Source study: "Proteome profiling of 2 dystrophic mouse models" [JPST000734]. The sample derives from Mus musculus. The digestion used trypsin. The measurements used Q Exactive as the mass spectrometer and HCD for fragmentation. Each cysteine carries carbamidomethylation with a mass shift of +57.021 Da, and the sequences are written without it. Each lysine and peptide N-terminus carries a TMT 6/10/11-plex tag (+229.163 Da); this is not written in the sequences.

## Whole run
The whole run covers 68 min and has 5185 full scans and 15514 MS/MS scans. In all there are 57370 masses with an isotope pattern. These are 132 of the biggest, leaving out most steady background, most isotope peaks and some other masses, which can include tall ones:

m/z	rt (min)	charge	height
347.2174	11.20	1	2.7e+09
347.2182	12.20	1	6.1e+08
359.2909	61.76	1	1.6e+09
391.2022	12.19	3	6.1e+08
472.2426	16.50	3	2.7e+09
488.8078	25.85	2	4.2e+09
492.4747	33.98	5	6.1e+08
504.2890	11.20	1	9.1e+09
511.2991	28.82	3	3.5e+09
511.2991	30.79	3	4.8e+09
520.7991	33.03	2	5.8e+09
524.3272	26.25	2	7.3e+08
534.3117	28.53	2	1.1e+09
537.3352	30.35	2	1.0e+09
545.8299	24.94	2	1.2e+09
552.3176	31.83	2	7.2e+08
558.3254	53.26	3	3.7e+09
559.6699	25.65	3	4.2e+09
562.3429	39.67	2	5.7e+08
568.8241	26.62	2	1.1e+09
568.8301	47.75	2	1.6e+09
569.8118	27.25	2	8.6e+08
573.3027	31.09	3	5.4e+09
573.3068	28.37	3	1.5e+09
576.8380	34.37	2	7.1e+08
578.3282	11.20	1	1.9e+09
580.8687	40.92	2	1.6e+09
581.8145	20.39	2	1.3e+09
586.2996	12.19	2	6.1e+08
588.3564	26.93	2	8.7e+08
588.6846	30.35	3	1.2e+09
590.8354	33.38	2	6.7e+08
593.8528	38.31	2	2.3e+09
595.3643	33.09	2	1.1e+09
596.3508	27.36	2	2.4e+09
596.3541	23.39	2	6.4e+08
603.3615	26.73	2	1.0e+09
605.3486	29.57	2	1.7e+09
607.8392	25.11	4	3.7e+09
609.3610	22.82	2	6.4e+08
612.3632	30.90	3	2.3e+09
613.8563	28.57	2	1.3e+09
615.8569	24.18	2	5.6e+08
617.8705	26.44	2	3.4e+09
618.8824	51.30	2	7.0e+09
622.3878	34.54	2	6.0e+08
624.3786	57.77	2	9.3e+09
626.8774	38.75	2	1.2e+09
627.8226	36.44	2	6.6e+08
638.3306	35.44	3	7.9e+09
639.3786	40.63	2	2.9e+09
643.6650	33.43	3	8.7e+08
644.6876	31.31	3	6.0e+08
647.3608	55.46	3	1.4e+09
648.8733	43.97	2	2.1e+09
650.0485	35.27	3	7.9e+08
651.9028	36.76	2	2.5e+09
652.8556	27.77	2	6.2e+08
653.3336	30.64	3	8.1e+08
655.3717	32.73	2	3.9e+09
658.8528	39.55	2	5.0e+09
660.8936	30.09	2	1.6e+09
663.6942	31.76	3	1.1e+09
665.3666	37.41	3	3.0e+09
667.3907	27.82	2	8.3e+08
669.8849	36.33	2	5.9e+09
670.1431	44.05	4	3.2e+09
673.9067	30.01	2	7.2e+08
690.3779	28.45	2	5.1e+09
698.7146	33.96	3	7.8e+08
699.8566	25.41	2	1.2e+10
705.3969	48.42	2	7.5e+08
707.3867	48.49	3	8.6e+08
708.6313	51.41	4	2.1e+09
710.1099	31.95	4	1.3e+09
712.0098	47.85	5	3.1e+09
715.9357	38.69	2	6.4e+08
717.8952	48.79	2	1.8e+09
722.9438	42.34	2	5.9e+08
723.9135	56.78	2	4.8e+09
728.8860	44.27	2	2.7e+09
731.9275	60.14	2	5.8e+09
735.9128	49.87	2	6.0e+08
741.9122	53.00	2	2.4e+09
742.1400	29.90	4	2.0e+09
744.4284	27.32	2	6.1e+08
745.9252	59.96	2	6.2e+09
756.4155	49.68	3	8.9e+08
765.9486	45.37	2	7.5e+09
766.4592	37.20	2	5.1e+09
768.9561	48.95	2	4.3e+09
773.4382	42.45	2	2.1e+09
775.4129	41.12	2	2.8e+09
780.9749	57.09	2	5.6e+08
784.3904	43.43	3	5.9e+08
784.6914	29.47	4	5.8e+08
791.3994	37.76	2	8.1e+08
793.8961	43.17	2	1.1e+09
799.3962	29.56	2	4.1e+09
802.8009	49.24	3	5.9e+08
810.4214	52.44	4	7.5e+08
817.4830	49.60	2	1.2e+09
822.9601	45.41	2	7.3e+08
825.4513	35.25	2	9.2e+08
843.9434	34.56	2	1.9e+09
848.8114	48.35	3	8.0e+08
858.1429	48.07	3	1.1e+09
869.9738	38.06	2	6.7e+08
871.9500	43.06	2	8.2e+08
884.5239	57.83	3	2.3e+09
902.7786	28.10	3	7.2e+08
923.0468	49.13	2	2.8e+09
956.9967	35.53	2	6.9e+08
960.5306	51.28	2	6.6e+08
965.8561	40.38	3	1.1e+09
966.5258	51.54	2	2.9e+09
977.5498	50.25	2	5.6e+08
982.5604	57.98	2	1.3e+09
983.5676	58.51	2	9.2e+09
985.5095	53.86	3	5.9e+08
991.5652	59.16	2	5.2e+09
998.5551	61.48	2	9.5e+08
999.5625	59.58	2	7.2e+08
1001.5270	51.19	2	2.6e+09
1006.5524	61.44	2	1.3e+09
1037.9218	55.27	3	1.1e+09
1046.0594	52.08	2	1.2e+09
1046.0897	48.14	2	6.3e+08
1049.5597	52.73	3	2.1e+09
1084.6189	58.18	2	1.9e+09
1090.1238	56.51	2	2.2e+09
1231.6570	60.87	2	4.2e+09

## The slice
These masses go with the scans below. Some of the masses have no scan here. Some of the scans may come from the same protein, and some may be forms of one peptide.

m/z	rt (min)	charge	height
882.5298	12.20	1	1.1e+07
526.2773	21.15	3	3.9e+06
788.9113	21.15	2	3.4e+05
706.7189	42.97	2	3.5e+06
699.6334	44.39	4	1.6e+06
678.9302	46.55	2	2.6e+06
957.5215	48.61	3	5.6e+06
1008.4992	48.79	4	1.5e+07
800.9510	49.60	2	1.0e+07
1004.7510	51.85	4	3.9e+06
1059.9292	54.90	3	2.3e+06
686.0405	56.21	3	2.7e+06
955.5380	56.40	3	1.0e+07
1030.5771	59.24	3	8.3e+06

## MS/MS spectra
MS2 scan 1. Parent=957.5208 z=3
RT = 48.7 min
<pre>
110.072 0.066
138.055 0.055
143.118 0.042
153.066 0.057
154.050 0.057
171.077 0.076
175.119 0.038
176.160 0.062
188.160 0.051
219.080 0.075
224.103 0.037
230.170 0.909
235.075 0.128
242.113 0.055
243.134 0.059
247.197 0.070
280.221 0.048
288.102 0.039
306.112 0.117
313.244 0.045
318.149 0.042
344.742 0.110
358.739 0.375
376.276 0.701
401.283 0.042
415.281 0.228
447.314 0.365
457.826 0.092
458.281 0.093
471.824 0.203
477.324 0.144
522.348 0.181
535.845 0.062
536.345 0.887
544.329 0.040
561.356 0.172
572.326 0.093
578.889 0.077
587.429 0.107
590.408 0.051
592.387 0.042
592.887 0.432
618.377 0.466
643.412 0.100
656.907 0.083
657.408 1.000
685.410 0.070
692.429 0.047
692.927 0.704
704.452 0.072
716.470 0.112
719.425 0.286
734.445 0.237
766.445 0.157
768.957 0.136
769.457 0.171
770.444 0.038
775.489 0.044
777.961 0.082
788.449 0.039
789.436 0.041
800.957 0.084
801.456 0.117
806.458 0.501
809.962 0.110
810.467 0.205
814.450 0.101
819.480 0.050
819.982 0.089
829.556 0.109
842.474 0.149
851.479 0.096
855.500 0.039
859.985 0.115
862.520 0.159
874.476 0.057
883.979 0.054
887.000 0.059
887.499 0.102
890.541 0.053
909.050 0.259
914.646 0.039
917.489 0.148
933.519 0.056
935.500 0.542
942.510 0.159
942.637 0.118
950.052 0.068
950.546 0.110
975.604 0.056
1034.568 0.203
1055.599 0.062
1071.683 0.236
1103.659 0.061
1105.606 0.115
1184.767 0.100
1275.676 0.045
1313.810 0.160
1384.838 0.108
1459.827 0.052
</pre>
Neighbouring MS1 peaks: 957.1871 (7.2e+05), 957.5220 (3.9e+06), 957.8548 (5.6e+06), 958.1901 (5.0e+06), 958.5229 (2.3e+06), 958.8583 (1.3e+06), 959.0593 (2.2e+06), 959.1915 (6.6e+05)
Annotation:
| m/z | ion |
|---|---|
| 219.080 | internal-AM[Oxidation] |
| 230.170 | intact tag |
| 235.075 | internal-M[Oxidation]S |
| 243.134 | internal-EL |
| 288.102 | internal-AM[Oxidation]S-H2O |
| 306.112 | internal-AM[Oxidation]S |
| 318.149 | internal-M[Oxidation]AV |
| 358.739 | b2++ |
| 376.276 | y1 |
| 415.281 | b3++ |
| 447.314 | y2 |
| 471.824 | b4++ |
| 536.345 | b5++ |
| 544.329 | y3-NH3 |
| 561.356 | y3 |
| 587.429 | b1 |
| 592.887 | b6++ |
| 618.377 | y4 |
| 657.408 | b7++ |
| 692.927 | b8++ |
| 716.470 | b2 |
| 719.425 | y5 |
| 766.445 | b9++ |
| 788.449 | y6-H2O |
| 789.436 | y6-NH3 |
| 800.957 | b10-H2O++ |
| 801.456 | b10-H2O++ iso1 |
| 806.458 | y6 |
| 809.962 | b10++ |
| 810.467 | b10++ iso1 |
| 829.556 | b3 |
| 874.476 | b11-H2O++ |
| 914.646 | a4 |
| 917.489 | y7-H2O |
| 935.500 | y7 |
| 942.637 | b4 |
| 1034.568 | y8 |
| 1071.683 | b5 |
| 1105.606 | y9 |
| 1184.767 | b6 |
| 1275.676 | y11-CH4SO |
| 1313.810 | b7 |
| 1384.838 | b8 |
Suggested sequence: KELLELEAM[Oxidation]SM[Oxidation]AVESTGNAK, probability 0.99

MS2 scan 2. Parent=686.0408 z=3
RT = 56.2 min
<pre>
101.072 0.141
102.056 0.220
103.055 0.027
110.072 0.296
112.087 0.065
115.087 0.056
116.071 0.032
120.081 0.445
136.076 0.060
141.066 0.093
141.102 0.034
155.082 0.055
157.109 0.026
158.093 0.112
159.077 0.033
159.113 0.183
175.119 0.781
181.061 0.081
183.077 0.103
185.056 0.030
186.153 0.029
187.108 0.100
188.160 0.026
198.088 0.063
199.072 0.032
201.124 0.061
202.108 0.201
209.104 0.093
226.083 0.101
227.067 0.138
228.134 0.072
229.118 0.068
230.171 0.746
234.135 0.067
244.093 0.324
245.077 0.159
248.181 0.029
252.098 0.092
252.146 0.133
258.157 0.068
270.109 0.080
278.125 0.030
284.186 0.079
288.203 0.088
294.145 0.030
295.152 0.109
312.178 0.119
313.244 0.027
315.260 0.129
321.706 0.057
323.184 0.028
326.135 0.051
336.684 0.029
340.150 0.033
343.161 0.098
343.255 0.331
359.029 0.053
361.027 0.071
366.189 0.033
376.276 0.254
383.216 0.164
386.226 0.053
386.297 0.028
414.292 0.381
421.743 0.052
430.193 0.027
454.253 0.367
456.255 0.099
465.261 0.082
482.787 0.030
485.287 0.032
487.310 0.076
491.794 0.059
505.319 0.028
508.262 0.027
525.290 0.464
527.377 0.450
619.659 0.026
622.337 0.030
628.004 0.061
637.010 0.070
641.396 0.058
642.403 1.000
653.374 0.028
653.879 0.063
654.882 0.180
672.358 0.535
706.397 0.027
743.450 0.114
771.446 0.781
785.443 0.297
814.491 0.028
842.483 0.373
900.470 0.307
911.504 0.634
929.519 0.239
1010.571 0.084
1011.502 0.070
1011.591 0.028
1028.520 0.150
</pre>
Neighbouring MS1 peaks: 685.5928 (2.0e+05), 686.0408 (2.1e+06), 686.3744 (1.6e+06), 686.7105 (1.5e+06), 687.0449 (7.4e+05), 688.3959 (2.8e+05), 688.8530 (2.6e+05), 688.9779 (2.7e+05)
Annotation:
| m/z | ion |
|---|---|
| 101.072 | Imm-Q |
| 102.056 | Imm-E |
| 110.072 | Imm-H |
| 112.087 | Imm-R-NH3 |
| 120.081 | Imm-F |
| 141.066 | internal-AS-H2O |
| 157.109 | y1-H2O |
| 158.093 | y1-NH3 |
| 159.077 | internal-AS |
| 159.113 | internal-SV-CO |
| 175.119 | y1 |
| 187.108 | internal-SV |
| 201.124 | internal-LD-CO |
| 209.104 | internal-AH |
| 227.067 | internal-DE-H2O |
| 228.134 | internal-VQ |
| 229.118 | internal-LD |
| 230.171 | intact tag |
| 244.093 | internal-QD |
| 245.077 | internal-DE |
| 295.152 | y2-NH3 |
| 312.178 | y2 |
| 315.260 | a1 |
| 336.684 | y6++ |
| 343.161 | internal-VQD |
| 343.255 | b1 |
| 366.189 | y3-NH3 |
| 383.216 | y3 |
| 386.297 | a2 |
| 414.292 | b2 |
| 430.193 | internal-SVQD |
| 454.253 | y4 |
| 508.262 | y5-NH3 |
| 525.290 | y5 |
| 527.377 | b3 |
| 642.403 | b4 |
| 672.358 | y6 |
| 743.450 | a5 |
| 771.446 | b5 |
| 785.443 | y7 |
| 814.491 | a6 |
| 842.483 | b6 |
| 900.470 | y8 |
| 911.504 | b7-H2O |
| 929.519 | b7 |
| 1010.571 | b8-H2O |
| 1011.502 | y9-NH3 |
| 1028.520 | y9 |
Suggested sequence: IALDEASVQDLFAAAHR, probability 0.99

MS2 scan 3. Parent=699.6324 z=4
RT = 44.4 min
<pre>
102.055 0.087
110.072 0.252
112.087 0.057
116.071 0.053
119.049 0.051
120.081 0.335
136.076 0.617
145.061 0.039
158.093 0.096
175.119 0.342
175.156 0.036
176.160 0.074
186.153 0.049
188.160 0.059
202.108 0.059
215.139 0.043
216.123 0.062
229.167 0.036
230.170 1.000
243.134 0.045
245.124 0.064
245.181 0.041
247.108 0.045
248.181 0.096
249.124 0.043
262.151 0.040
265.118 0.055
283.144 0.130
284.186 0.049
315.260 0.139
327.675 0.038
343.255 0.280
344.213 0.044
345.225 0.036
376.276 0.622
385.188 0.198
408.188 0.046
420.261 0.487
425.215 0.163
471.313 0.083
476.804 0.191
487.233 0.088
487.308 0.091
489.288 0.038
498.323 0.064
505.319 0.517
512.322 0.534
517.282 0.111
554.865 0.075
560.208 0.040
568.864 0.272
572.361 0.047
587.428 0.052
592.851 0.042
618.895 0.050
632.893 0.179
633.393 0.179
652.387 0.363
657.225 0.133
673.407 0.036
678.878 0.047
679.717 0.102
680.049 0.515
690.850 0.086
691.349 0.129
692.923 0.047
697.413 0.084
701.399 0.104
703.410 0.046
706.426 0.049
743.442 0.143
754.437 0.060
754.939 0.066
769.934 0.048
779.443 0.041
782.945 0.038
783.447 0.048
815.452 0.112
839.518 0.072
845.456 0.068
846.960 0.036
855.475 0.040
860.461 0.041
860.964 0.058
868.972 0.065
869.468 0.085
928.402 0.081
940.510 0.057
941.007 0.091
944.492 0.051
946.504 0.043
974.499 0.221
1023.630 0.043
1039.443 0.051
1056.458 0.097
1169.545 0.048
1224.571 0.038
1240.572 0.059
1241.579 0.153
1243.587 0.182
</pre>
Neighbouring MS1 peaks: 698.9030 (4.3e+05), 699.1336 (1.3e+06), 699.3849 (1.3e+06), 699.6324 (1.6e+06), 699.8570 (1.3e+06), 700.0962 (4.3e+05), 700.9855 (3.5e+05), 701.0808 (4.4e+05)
Annotation:
| m/z | ion |
|---|---|
| 102.055 | Imm-E |
| 110.072 | Imm-H |
| 120.081 | Imm-F |
| 136.076 | Imm-Y |
| 215.139 | internal-LE-CO |
| 230.170 | intact tag |
| 243.134 | internal-LE |
| 376.276 | y1 |
| 420.261 | b3++ |
| 476.804 | b4++ |
| 487.308 | y2-H2O |
| 505.319 | y2 |
| 512.322 | b5++ |
| 568.864 | b6++ |
| 587.428 | b1 |
| 632.893 | b7++ |
| 633.393 | b7++ iso1 |
| 652.387 | y3 |
| 697.413 | b8++ |
| 754.437 | b9++ |
| 754.939 | b9++ iso1 |
| 782.945 | b10++ |
| 783.447 | b10++ iso1 |
| 815.452 | y4 |
| 839.518 | b3 |
| 860.461 | b12-NH3++ |
| 860.964 | b12-NH3++ iso1 |
| 868.972 | b12++ |
| 869.468 | b12++ iso1 |
| 944.492 | y5 |
| 1023.630 | b5 |
Suggested sequence: KHDIAIQENGN[Deamidated]GLEYFEK as its M+2 isotope, probability 0.80; else KHDIAIQEN[Deamidated]GNGLEYFEK as its M+2 isotope, probability 0.10

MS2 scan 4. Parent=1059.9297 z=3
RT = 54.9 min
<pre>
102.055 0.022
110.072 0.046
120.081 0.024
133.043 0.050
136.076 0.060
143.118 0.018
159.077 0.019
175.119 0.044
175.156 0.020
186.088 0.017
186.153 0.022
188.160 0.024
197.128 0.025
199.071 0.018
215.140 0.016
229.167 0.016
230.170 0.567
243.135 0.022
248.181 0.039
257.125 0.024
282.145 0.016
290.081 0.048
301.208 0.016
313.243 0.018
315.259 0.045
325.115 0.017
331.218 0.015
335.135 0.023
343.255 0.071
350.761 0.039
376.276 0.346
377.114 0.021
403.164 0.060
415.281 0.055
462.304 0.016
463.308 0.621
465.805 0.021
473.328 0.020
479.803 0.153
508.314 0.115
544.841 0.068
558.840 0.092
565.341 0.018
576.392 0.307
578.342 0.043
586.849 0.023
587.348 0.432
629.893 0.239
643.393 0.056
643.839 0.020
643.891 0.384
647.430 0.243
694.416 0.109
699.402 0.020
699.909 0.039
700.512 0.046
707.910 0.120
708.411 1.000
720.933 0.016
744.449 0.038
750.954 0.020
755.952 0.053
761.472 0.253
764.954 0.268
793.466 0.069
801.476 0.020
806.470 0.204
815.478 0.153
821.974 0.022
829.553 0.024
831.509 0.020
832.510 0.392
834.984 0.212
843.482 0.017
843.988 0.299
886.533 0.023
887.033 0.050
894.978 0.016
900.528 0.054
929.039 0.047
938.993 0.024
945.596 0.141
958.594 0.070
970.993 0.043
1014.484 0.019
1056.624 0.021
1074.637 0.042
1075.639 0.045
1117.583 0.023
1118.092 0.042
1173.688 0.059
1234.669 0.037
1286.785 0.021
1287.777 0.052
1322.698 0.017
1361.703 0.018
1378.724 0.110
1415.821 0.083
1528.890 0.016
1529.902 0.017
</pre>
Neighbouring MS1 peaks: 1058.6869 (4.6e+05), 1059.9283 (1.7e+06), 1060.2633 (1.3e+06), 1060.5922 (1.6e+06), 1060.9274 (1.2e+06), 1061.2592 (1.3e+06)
Annotation:
| m/z | ion |
|---|---|
| 102.055 | Imm-E |
| 133.043 | Imm-C(cam) |
| 159.077 | internal-GT |
| 186.088 | internal-AN |
| 197.128 | internal-LT-H2O |
| 215.140 | internal-LT |
| 230.170 | intact tag |
| 243.135 | internal-IE |
| 257.125 | internal-ANA |
| 290.081 | internal-CE |
| 315.259 | a1 |
| 343.255 | b1 |
| 350.761 | b2++ |
| 376.276 | y1 |
| 377.114 | internal-SCE |
| 403.164 | internal-CEI |
| 415.281 | b3++ |
| 463.308 | y2 |
| 479.803 | b4++ |
| 508.314 | b5++ |
| 558.840 | b6++ |
| 576.392 | y3 |
| 578.342 | b7-H2O++ |
| 587.348 | b7++ |
| 643.891 | b8++ |
| 647.430 | y4 |
| 699.402 | b9-H2O++ |
| 700.512 | b2 |
| 708.411 | b9++ |
| 744.449 | y5-NH3 |
| 755.952 | b10-H2O++ |
| 761.472 | y5 |
| 764.954 | b10++ |
| 806.470 | b11-H2O++ |
| 815.478 | b11++ |
| 829.553 | b3 |
| 832.510 | y6 |
| 834.984 | b12-H2O++ |
| 843.988 | b12++ |
| 900.528 | b13++ |
| 929.039 | b14++ |
| 945.596 | y7 |
| 958.594 | b4 |
| 1056.624 | y8-H2O |
| 1074.637 | y8 |
| 1075.639 | y8 iso1 |
| 1173.688 | b7 |
| 1234.669 | y9 |
| 1361.703 | y11-NH3 |
| 1378.724 | y11 |
| 1415.821 | b9 |
| 1528.890 | b10 |
| 1529.902 | b10 iso1 |
Suggested sequence: IKEEGTGIELTGIGSCEIANALSK, probability 0.99

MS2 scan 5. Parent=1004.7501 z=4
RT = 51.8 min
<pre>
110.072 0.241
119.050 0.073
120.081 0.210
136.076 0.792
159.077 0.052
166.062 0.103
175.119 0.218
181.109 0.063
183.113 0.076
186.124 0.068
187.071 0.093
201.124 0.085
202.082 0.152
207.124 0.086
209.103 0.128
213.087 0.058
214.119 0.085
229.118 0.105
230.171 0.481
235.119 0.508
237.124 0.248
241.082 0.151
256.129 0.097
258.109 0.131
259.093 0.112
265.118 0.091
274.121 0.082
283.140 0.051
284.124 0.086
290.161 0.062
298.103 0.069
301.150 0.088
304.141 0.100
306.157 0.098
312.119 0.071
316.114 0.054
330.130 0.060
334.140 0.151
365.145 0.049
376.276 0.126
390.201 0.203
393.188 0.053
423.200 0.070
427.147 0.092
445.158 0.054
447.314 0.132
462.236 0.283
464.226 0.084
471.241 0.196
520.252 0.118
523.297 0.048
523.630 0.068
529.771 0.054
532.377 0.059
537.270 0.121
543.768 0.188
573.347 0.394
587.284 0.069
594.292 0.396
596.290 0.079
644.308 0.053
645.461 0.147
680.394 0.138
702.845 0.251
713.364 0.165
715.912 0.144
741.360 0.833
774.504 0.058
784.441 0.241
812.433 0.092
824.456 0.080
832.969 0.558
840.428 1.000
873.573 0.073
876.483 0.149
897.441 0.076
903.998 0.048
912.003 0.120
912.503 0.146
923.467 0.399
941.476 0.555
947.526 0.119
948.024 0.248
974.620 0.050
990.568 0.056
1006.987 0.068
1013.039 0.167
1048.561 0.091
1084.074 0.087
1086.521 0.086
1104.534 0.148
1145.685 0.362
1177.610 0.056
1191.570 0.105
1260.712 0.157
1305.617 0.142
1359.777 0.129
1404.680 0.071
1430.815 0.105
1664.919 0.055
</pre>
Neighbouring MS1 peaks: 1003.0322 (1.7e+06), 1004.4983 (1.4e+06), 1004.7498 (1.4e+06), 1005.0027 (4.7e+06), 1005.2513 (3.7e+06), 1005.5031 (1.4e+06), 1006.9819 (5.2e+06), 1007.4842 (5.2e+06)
Annotation:
| m/z | ion |
|---|---|
| 110.072 | Imm-H |
| 120.081 | Imm-F |
| 136.076 | Imm-Y |
| 159.077 | internal-AS |
| 175.119 | y1 |
| 181.109 | internal-HA-CO |
| 183.113 | internal-VT-H2O |
| 186.124 | internal-NV-CO |
| 187.071 | internal-AD |
| 201.124 | internal-VT |
| 202.082 | internal-SN |
| 207.124 | internal-PH-CO |
| 209.103 | internal-HA |
| 214.119 | internal-NV |
| 229.118 | internal-VE |
| 230.171 | intact tag |
| 235.119 | internal-PH |
| 237.124 | internal-TY-CO |
| 241.082 | internal-EE-H2O |
| 256.129 | internal-ASP |
| 258.109 | internal-ADA |
| 259.093 | internal-EE |
| 265.118 | internal-TY |
| 274.121 | internal-AAM |
| 283.140 | internal-SNV-H2O |
| 298.103 | internal-EAD-H2O |
| 301.150 | internal-SNV |
| 306.157 | internal-PHA |
| 312.119 | internal-EEA-H2O |
| 316.114 | internal-EAD |
| 330.130 | internal-EEA |
| 365.145 | internal-YSN |
| 390.201 | b1 |
| 393.188 | internal-ASPH |
| 423.200 | internal-HAVD |
| 445.158 | internal-EEAD |
| 520.252 | internal-PHAVD |
| 523.297 | y12+++ |
| 523.630 | y12+++ iso1 |
| 532.377 | y2 |
| 537.270 | b2 |
| 573.347 | y8++ |
| 594.292 | b3 |
| 645.461 | y3 |
| 680.394 | y10++ |
| 713.364 | a4 |
| 715.912 | y11++ |
| 741.360 | b4 |
| 774.504 | y4 |
| 784.441 | y12++ |
| 812.433 | a5 |
| 824.456 | y13-NH3++ |
| 832.969 | y13++ |
| 840.428 | b5 |
| 873.573 | y5 |
| 876.483 | y14++ |
| 912.003 | y15++ |
| 912.503 | y15++ iso1 |
| 923.467 | b6-H2O |
| 941.476 | b6 |
| 947.526 | y16++ |
| 948.024 | y16++ iso1 |
| 974.620 | y6 |
| 1013.039 | y17++ |
| 1048.561 | y18++ |
| 1084.074 | y19++ |
| 1086.521 | b7-H2O |
| 1104.534 | b7 |
| 1145.685 | y8 |
| 1191.570 | b8 |
| 1260.712 | y9 |
| 1305.617 | b9 |
| 1359.777 | y10 |
| 1404.680 | b10 |
| 1430.815 | y11 |
| 1664.919 | y13 |
Suggested sequence: CFGFVTYSNVEEADAAMAASPHAVDGNTVELKR as its M+1 isotope, probability 0.99

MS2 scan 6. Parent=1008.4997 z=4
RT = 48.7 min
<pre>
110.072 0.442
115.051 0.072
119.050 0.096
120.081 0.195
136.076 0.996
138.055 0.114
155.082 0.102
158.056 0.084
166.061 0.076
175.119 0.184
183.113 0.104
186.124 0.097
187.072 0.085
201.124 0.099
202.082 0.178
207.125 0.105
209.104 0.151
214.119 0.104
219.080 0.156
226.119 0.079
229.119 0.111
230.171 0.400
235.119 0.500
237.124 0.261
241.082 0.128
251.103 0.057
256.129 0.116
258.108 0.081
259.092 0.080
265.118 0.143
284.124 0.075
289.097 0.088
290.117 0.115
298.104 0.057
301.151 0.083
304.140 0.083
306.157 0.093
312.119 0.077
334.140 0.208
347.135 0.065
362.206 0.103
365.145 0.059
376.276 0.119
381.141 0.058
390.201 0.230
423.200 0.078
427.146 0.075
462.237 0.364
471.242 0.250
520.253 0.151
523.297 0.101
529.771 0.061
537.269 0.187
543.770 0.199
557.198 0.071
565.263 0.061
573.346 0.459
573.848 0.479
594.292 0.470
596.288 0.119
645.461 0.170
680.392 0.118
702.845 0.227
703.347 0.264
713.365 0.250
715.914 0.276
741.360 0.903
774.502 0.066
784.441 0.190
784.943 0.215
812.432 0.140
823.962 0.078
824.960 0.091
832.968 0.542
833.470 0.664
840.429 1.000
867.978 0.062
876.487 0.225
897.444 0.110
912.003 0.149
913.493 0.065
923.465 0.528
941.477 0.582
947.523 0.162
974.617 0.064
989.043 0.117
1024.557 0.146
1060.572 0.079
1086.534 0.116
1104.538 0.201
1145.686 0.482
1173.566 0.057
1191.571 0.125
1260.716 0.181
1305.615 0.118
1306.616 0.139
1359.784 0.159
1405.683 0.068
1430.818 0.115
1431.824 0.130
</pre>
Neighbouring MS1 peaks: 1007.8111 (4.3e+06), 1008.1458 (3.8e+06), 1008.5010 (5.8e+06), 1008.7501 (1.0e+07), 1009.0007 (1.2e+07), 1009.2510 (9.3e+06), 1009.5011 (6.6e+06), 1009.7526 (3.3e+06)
Annotation:
| m/z | ion |
|---|---|
| 110.072 | Imm-H |
| 120.081 | Imm-F |
| 136.076 | Imm-Y |
| 175.119 | y1 |
| 183.113 | internal-VT-H2O |
| 186.124 | internal-NV-CO |
| 187.072 | internal-AD |
| 201.124 | internal-VT |
| 202.082 | internal-SN |
| 207.125 | internal-PH-CO |
| 209.104 | internal-HA |
| 214.119 | internal-NV |
| 219.080 | internal-AM[Oxidation] |
| 229.119 | internal-VE |
| 230.171 | intact tag |
| 235.119 | internal-PH |
| 237.124 | internal-TY-CO |
| 241.082 | internal-EE-H2O |
| 251.103 | internal-YS |
| 256.129 | internal-ASP |
| 258.108 | internal-ADA |
| 259.092 | internal-EE |
| 265.118 | internal-TY |
| 290.117 | internal-AAM[Oxidation] |
| 301.151 | internal-SNV |
| 306.157 | internal-PHA |
| 347.135 | internal-YSN-H2O |
| 362.206 | a1 |
| 365.145 | internal-YSN |
| 390.201 | b1 |
| 423.200 | internal-HAVD |
| 520.253 | internal-PHAVD |
| 523.297 | y12+++ |
| 537.269 | b2 |
| 573.346 | y8++ |
| 573.848 | y8++ iso1 |
| 594.292 | b3 |
| 645.461 | y3 |
| 680.392 | y10++ |
| 713.365 | a4 |
| 715.914 | y11++ |
| 741.360 | b4 |
| 774.502 | y4 |
| 784.441 | y12++ |
| 784.943 | y12++ iso1 |
| 812.432 | a5 |
| 823.962 | y13-H2O++ |
| 832.968 | y13++ |
| 833.470 | y13++ iso1 |
| 840.429 | b5 |
| 867.978 | y14-NH3++ |
| 876.487 | y14++ |
| 912.003 | y15++ |
| 923.465 | b6-H2O |
| 941.477 | b6 |
| 947.523 | y16++ |
| 974.617 | y6 |
| 1086.534 | b7-H2O |
| 1104.538 | b7 |
| 1145.686 | y8 |
| 1173.566 | b8-H2O |
| 1191.571 | b8 |
| 1260.716 | y9 |
| 1305.615 | b9 |
| 1306.616 | b9 iso1 |
| 1359.784 | y10 |
| 1430.818 | y11 |
| 1431.824 | y11 iso1 |
Suggested sequence: CFGFVTYSNVEEADAAM[Oxidation]AASPHAVDGNTVELKR, probability 0.99

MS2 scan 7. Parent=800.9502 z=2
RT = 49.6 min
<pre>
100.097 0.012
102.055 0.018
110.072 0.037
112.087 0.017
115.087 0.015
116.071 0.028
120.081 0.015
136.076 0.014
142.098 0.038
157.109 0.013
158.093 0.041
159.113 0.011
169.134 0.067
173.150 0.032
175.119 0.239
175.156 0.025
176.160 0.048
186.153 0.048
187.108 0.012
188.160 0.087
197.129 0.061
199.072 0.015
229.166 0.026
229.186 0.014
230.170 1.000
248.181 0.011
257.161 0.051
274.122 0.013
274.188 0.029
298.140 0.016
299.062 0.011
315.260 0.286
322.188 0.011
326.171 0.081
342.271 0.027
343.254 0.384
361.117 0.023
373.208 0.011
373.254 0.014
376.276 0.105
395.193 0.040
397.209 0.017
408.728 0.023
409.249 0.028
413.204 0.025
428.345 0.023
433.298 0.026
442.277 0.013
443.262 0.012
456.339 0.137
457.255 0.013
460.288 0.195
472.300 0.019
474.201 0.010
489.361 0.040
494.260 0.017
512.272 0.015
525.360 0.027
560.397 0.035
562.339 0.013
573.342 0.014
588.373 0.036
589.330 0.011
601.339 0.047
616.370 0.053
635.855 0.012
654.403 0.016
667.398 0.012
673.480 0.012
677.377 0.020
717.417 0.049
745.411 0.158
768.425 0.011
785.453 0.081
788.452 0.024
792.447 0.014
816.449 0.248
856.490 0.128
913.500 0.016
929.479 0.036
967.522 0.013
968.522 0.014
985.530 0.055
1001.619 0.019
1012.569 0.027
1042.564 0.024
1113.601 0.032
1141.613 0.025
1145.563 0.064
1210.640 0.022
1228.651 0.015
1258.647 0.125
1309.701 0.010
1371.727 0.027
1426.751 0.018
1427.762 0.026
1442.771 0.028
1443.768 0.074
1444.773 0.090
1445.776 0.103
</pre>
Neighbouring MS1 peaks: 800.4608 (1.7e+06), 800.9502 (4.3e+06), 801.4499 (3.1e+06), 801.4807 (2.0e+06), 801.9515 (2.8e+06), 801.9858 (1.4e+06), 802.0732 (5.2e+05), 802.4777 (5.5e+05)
Annotation:
| m/z | ion |
|---|---|
| 102.055 | Imm-E |
| 112.087 | Imm-R-NH3 |
| 157.109 | y1-H2O |
| 158.093 | y1-NH3 |
| 159.113 | internal-SV-CO |
| 169.134 | internal-PV-CO |
| 175.119 | y1 |
| 187.108 | internal-SV |
| 197.129 | internal-PV |
| 230.170 | intact tag |
| 257.161 | y2-NH3 |
| 274.122 | internal-LC |
| 274.188 | y2 |
| 298.140 | internal-EAP |
| 315.260 | a1 |
| 326.171 | internal-PVE |
| 343.254 | b1 |
| 361.117 | internal-CEA |
| 373.254 | y3 |
| 397.209 | internal-EAPV |
| 413.204 | internal-PVES |
| 428.345 | a2 |
| 442.277 | y4-H2O |
| 443.262 | y4-NH3 |
| 456.339 | b2 |
| 460.288 | y4 |
| 474.201 | internal-LCEA |
| 512.272 | internal-PVESV |
| 588.373 | a3 |
| 589.330 | y5 |
| 616.370 | b3 |
| 717.417 | a4 |
| 745.411 | b4 |
| 768.425 | y7-NH3 |
| 785.453 | y7 |
| 788.452 | a5 |
| 816.449 | b5 |
| 856.490 | y8 |
| 913.500 | b6 |
| 967.522 | y9-H2O |
| 968.522 | y9-H2O iso1 |
| 985.530 | y9 |
| 1012.569 | b7 |
| 1141.613 | b8 |
| 1145.563 | y10 |
| 1210.640 | b9-H2O |
| 1228.651 | b9 |
| 1258.647 | y11 |
| 1309.701 | b10-H2O |
Suggested sequence: ILCEAPVESVVR, probability 0.99

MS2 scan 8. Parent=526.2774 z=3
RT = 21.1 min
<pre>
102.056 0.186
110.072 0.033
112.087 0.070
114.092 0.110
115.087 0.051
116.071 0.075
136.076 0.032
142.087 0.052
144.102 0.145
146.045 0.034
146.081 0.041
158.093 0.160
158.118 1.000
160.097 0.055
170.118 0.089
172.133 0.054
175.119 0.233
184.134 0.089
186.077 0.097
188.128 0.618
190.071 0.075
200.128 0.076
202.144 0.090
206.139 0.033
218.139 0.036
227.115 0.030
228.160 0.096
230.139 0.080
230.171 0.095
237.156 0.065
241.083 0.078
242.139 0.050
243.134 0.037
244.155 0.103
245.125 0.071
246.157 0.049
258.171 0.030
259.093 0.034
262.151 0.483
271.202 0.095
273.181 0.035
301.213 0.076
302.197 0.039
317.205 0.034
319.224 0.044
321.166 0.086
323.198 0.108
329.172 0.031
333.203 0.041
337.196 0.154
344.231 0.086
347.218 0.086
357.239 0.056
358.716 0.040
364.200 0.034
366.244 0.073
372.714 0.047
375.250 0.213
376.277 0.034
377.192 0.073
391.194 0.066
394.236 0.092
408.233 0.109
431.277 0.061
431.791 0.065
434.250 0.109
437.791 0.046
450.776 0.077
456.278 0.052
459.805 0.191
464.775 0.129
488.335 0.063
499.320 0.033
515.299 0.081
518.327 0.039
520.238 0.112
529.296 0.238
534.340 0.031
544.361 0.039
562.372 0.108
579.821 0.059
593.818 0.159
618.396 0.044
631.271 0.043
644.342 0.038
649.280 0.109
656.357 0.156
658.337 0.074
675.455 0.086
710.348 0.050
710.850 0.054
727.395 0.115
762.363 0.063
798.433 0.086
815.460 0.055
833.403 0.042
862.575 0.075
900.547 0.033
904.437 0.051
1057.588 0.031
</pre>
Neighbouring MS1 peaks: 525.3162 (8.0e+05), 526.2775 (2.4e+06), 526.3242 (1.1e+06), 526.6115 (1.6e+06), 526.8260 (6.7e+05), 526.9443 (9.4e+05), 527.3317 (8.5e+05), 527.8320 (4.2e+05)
Annotation:
| m/z | ion |
|---|---|
| 102.056 | Imm-E |
| 112.087 | Imm-R-NH3 |
| 158.093 | y1-NH3 |
| 175.119 | y1 |
| 230.171 | intact tag |
| 237.156 | b2++ |
| 245.125 | y2-NH3 |
| 262.151 | y2 |
| 317.205 | b1 |
| 337.196 | b4++ |
| 364.200 | b5-NH3++ |
| 372.714 | b5++ |
| 391.194 | y3 |
| 408.233 | b6++ |
| 456.278 | b2-NH3 |
| 464.775 | b7++ |
| 520.238 | y4 |
| 529.296 | b8++ |
| 593.818 | b9++ |
| 631.271 | y5-H2O |
| 649.280 | y5 |
| 656.357 | b4-NH3 |
| 658.337 | b10++ |
| 727.395 | b5-NH3 |
| 762.363 | y6 |
| 798.433 | b6-NH3 |
| 815.460 | b6 |
| 833.403 | y7 |
| 904.437 | y8 |
| 1057.588 | b8 |
Suggested sequence: SRAEAALEEESR, probability 0.99

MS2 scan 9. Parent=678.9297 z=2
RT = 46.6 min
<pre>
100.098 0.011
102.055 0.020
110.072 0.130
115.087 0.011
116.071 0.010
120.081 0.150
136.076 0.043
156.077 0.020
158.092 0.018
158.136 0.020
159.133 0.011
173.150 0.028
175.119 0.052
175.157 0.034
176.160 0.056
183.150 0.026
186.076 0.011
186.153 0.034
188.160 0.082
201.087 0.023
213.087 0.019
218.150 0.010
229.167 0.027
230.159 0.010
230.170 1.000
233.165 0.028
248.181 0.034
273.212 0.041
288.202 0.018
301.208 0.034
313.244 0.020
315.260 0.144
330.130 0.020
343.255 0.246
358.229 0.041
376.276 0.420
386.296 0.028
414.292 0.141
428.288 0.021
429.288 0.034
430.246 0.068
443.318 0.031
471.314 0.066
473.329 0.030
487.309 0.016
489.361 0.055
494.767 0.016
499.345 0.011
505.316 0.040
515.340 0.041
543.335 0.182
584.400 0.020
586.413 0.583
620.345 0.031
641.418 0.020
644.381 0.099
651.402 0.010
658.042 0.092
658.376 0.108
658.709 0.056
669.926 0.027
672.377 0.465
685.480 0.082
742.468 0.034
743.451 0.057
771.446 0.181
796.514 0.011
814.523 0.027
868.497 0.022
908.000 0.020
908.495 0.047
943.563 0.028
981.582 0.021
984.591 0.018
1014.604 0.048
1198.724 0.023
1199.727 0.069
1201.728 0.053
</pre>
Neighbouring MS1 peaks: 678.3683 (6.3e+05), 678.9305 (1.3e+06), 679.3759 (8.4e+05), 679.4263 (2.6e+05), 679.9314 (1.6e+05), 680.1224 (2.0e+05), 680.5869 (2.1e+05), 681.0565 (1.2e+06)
Annotation:
| m/z | ion |
|---|---|
| 102.055 | Imm-E |
| 201.087 | internal-AE |
| 230.170 | intact tag |
| 315.260 | a1 |
| 330.130 | internal-AEE |
| 343.255 | b1 |
| 376.276 | y1 |
| 386.296 | a2 |
| 414.292 | b2 |
| 489.361 | y2 |
| 515.340 | a3 |
| 543.335 | b3 |
| 586.413 | y3 |
| 644.381 | a4 |
| 669.926 | p-H2O++ |
| 672.377 | b4 |
| 685.480 | y4 |
| 743.451 | a5 |
| 771.446 | b5 |
| 796.514 | y5-H2O |
| 814.523 | y5 |
| 868.497 | b6 |
| 943.563 | y6 |
| 981.582 | b7 |
| 1014.604 | y7 |
Suggested sequence: LAEEVPLK, probability 0.99

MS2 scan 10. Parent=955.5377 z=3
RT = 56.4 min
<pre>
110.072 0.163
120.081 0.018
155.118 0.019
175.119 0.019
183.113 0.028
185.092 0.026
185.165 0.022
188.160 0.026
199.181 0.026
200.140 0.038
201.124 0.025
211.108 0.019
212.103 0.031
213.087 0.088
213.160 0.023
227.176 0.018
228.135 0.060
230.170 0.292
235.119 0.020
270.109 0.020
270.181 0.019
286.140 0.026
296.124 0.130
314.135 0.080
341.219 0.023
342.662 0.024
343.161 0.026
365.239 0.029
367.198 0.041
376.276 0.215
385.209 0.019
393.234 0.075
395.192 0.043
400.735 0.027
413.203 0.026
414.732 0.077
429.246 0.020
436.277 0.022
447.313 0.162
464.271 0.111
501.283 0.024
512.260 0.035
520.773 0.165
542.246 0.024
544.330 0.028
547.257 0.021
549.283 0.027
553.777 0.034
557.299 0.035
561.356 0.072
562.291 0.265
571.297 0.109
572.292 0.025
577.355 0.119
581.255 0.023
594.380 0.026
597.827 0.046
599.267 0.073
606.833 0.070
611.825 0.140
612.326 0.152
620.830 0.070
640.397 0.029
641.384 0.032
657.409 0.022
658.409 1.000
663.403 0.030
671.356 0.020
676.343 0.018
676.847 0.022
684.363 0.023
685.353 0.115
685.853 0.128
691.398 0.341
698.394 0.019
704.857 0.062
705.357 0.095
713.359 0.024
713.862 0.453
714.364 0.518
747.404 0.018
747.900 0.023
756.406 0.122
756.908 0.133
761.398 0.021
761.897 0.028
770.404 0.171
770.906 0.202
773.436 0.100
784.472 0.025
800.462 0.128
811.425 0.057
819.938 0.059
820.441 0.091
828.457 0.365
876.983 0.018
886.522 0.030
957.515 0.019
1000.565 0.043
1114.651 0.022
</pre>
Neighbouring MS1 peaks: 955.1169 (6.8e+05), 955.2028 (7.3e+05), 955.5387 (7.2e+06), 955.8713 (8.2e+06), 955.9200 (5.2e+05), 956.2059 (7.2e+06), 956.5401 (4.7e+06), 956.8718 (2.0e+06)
Annotation:
| m/z | ion |
|---|---|
| 110.072 | Imm-H |
| 183.113 | internal-TV-H2O |
| 185.092 | internal-PD-CO |
| 185.165 | internal-LV-CO |
| 199.181 | internal-LI-CO |
| 200.140 | internal-LN-CO |
| 201.124 | internal-TV |
| 212.103 | internal-PN |
| 213.087 | internal-PD |
| 213.160 | internal-LV |
| 227.176 | internal-LI |
| 228.135 | internal-LN |
| 230.170 | intact tag |
| 235.119 | internal-HP |
| 270.181 | internal-GLV |
| 286.140 | internal-VEG |
| 296.124 | internal-PDT-H2O |
| 314.135 | internal-PDT |
| 341.219 | internal-LIN |
| 343.161 | internal-NID |
| 365.239 | a1 |
| 376.276 | y1 |
| 393.234 | b1 |
| 413.203 | internal-PDTV |
| 414.732 | b5++ |
| 436.277 | a2 |
| 447.313 | y2 |
| 464.271 | b2 |
| 512.260 | b7-NH3++ |
| 520.773 | b7++ |
| 542.246 | internal-PDTVE |
| 544.330 | y3-NH3 |
| 561.356 | y3 |
| 562.291 | b8-H2O++ |
| 571.297 | b8++ |
| 577.355 | b3 |
| 599.267 | internal-PDTVEG |
| 611.825 | b9-H2O++ |
| 612.326 | b9-H2O++ iso1 |
| 620.830 | b9++ |
| 640.397 | y4-H2O |
| 641.384 | y4-NH3 |
| 658.409 | y4 |
| 663.403 | y10++ |
| 676.343 | b10-H2O++ |
| 676.847 | b10-H2O++ iso1 |
| 685.353 | b10++ |
| 685.853 | b10++ iso1 |
| 691.398 | b4 |
| 704.857 | b11-H2O++ |
| 705.357 | b11-H2O++ iso1 |
| 713.862 | b11++ |
| 714.364 | b11++ iso1 |
| 756.406 | y5-NH3 |
| 761.398 | b12-H2O++ |
| 761.897 | b12-NH3++ |
| 770.404 | b12++ |
| 770.906 | b12++ iso1 |
| 773.436 | y5 |
| 800.462 | a5 |
| 811.425 | b5-NH3 |
| 819.938 | b13++ |
| 820.441 | b13++ iso1 |
| 828.457 | b5 |
| 886.522 | y6 |
| 1000.565 | y7 |
Suggested sequence: YALNHPDTVEGLVLINIDPNAK, probability 0.99

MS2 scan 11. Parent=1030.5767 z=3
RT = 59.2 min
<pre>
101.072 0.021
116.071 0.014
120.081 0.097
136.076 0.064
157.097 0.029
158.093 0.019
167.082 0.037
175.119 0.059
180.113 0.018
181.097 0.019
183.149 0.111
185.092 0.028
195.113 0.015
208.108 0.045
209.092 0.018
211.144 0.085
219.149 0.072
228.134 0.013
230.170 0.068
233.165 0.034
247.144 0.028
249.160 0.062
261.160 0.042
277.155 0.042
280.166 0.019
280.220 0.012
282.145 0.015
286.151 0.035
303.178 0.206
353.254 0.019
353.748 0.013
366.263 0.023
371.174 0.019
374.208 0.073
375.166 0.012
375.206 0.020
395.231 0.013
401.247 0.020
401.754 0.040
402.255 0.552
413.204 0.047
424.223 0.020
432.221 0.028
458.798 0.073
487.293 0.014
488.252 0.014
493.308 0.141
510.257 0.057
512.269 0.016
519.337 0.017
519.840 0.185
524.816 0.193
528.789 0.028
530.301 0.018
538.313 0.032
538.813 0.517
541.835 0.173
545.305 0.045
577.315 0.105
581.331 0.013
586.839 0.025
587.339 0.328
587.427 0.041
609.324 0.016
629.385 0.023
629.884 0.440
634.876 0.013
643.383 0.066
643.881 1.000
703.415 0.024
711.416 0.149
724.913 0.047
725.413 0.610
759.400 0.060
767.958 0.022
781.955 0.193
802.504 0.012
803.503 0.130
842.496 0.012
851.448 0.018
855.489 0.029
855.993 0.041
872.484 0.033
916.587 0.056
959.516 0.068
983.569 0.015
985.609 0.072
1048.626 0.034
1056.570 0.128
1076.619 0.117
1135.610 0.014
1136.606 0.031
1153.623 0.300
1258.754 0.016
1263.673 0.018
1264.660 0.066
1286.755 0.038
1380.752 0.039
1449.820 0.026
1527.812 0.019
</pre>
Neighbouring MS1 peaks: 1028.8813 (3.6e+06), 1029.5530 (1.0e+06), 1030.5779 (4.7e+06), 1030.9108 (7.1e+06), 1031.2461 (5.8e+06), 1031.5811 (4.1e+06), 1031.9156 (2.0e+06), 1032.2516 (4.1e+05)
Annotation:
| m/z | ion |
|---|---|
| 101.072 | Imm-Q |
| 120.081 | Imm-F |
| 136.076 | Imm-Y |
| 157.097 | internal-PS-CO |
| 158.093 | y1-NH3 |
| 167.082 | internal-PS-H2O |
| 175.119 | y1 |
| 183.149 | internal-PI-CO |
| 185.092 | internal-PS |
| 195.113 | internal-PP |
| 211.144 | internal-PI |
| 219.149 | internal-FV-CO |
| 228.134 | internal-VQ |
| 230.170 | intact tag |
| 233.165 | internal-IF-CO |
| 247.144 | internal-FV |
| 249.160 | internal-IY-CO |
| 261.160 | internal-IF |
| 277.155 | internal-IY |
| 282.145 | internal-PPS |
| 286.151 | y2-NH3 |
| 303.178 | y2 |
| 371.174 | internal-LCP |
| 374.208 | internal-PIY |
| 375.206 | internal-FVQ |
| 395.231 | internal-PPSL |
| 402.255 | b3++ |
| 413.204 | internal-PSLD |
| 424.223 | internal-YIF |
| 432.221 | y3 |
| 458.798 | b4++ |
| 487.293 | internal-PIYI |
| 510.257 | internal-PPSLD |
| 512.269 | internal-PSLDV |
| 528.789 | y9++ |
| 530.301 | b5-NH3++ |
| 538.813 | b5++ |
| 545.305 | y4 |
| 577.315 | y10++ |
| 587.339 | b6++ |
| 587.427 | b1 |
| 609.324 | internal-PPSLDV |
| 634.876 | b7-H2O++ |
| 643.881 | b7++ |
| 725.413 | b8++ |
| 759.400 | y6 |
| 781.955 | b9++ |
| 803.503 | b3 |
| 855.489 | b10++ |
| 855.993 | b10++ iso1 |
| 872.484 | y7 |
| 916.587 | b4 |
| 959.516 | y8 |
| 1048.626 | a5 |
| 1056.570 | y9 |
| 1076.619 | b5 |
| 1135.610 | y10-H2O |
| 1136.606 | y10-NH3 |
| 1153.623 | y10 |
| 1258.754 | a7 |
| 1263.673 | y11-H2O |
| 1264.660 | y11-NH3 |
| 1286.755 | b7 |
| 1380.752 | y12 |
| 1449.820 | b8 |
| 1527.812 | y13 |
Suggested sequence: KTDLCPIYIFVQPPSLDVLEQR, probability 0.99

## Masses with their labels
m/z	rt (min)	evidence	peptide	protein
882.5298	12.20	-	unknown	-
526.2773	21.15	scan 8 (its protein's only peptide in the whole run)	SRAEAALEEESR	Smarce1 (rests on one peptide)
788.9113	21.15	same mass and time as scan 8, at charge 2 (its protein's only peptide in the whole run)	SRAEAALEEESR	Smarce1 (rests on one peptide)
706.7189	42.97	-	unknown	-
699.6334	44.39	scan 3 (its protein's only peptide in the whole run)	KHDIAIQENGN[Deamidated]GLEYFEK as its M+2 isotope (uncertain)	Ppat (rests on one peptide)
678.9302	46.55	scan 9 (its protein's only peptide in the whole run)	LAEEVPLK	Igf2bp2 (rests on one peptide)
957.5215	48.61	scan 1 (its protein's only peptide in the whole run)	KELLELEAM[Oxidation]SM[Oxidation]AVESTGNAK	Mvp (rests on one peptide)
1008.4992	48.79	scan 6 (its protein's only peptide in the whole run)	CFGFVTYSNVEEADAAM[Oxidation]AASPHAVDGNTVELKR	Hnrnpa0 (rests on one peptide)
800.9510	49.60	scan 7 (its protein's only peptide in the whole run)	ILCEAPVESVVR	Dars2 (rests on one peptide)
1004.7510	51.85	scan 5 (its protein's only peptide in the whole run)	CFGFVTYSNVEEADAAMAASPHAVDGNTVELKR as its M+1 isotope	Hnrnpa0 (rests on one peptide)
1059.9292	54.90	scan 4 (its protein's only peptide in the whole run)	IKEEGTGIELTGIGSCEIANALSK	Pzp (rests on one peptide)
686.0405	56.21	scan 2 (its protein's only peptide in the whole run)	IALDEASVQDLFAAAHR	Klhl40 (rests on one peptide)
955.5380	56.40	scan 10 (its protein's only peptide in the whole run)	YALNHPDTVEGLVLINIDPNAK	Ndrg2 (rests on one peptide)
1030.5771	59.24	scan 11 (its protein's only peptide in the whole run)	KTDLCPIYIFVQPPSLDVLEQR	Guk1 (rests on one peptide)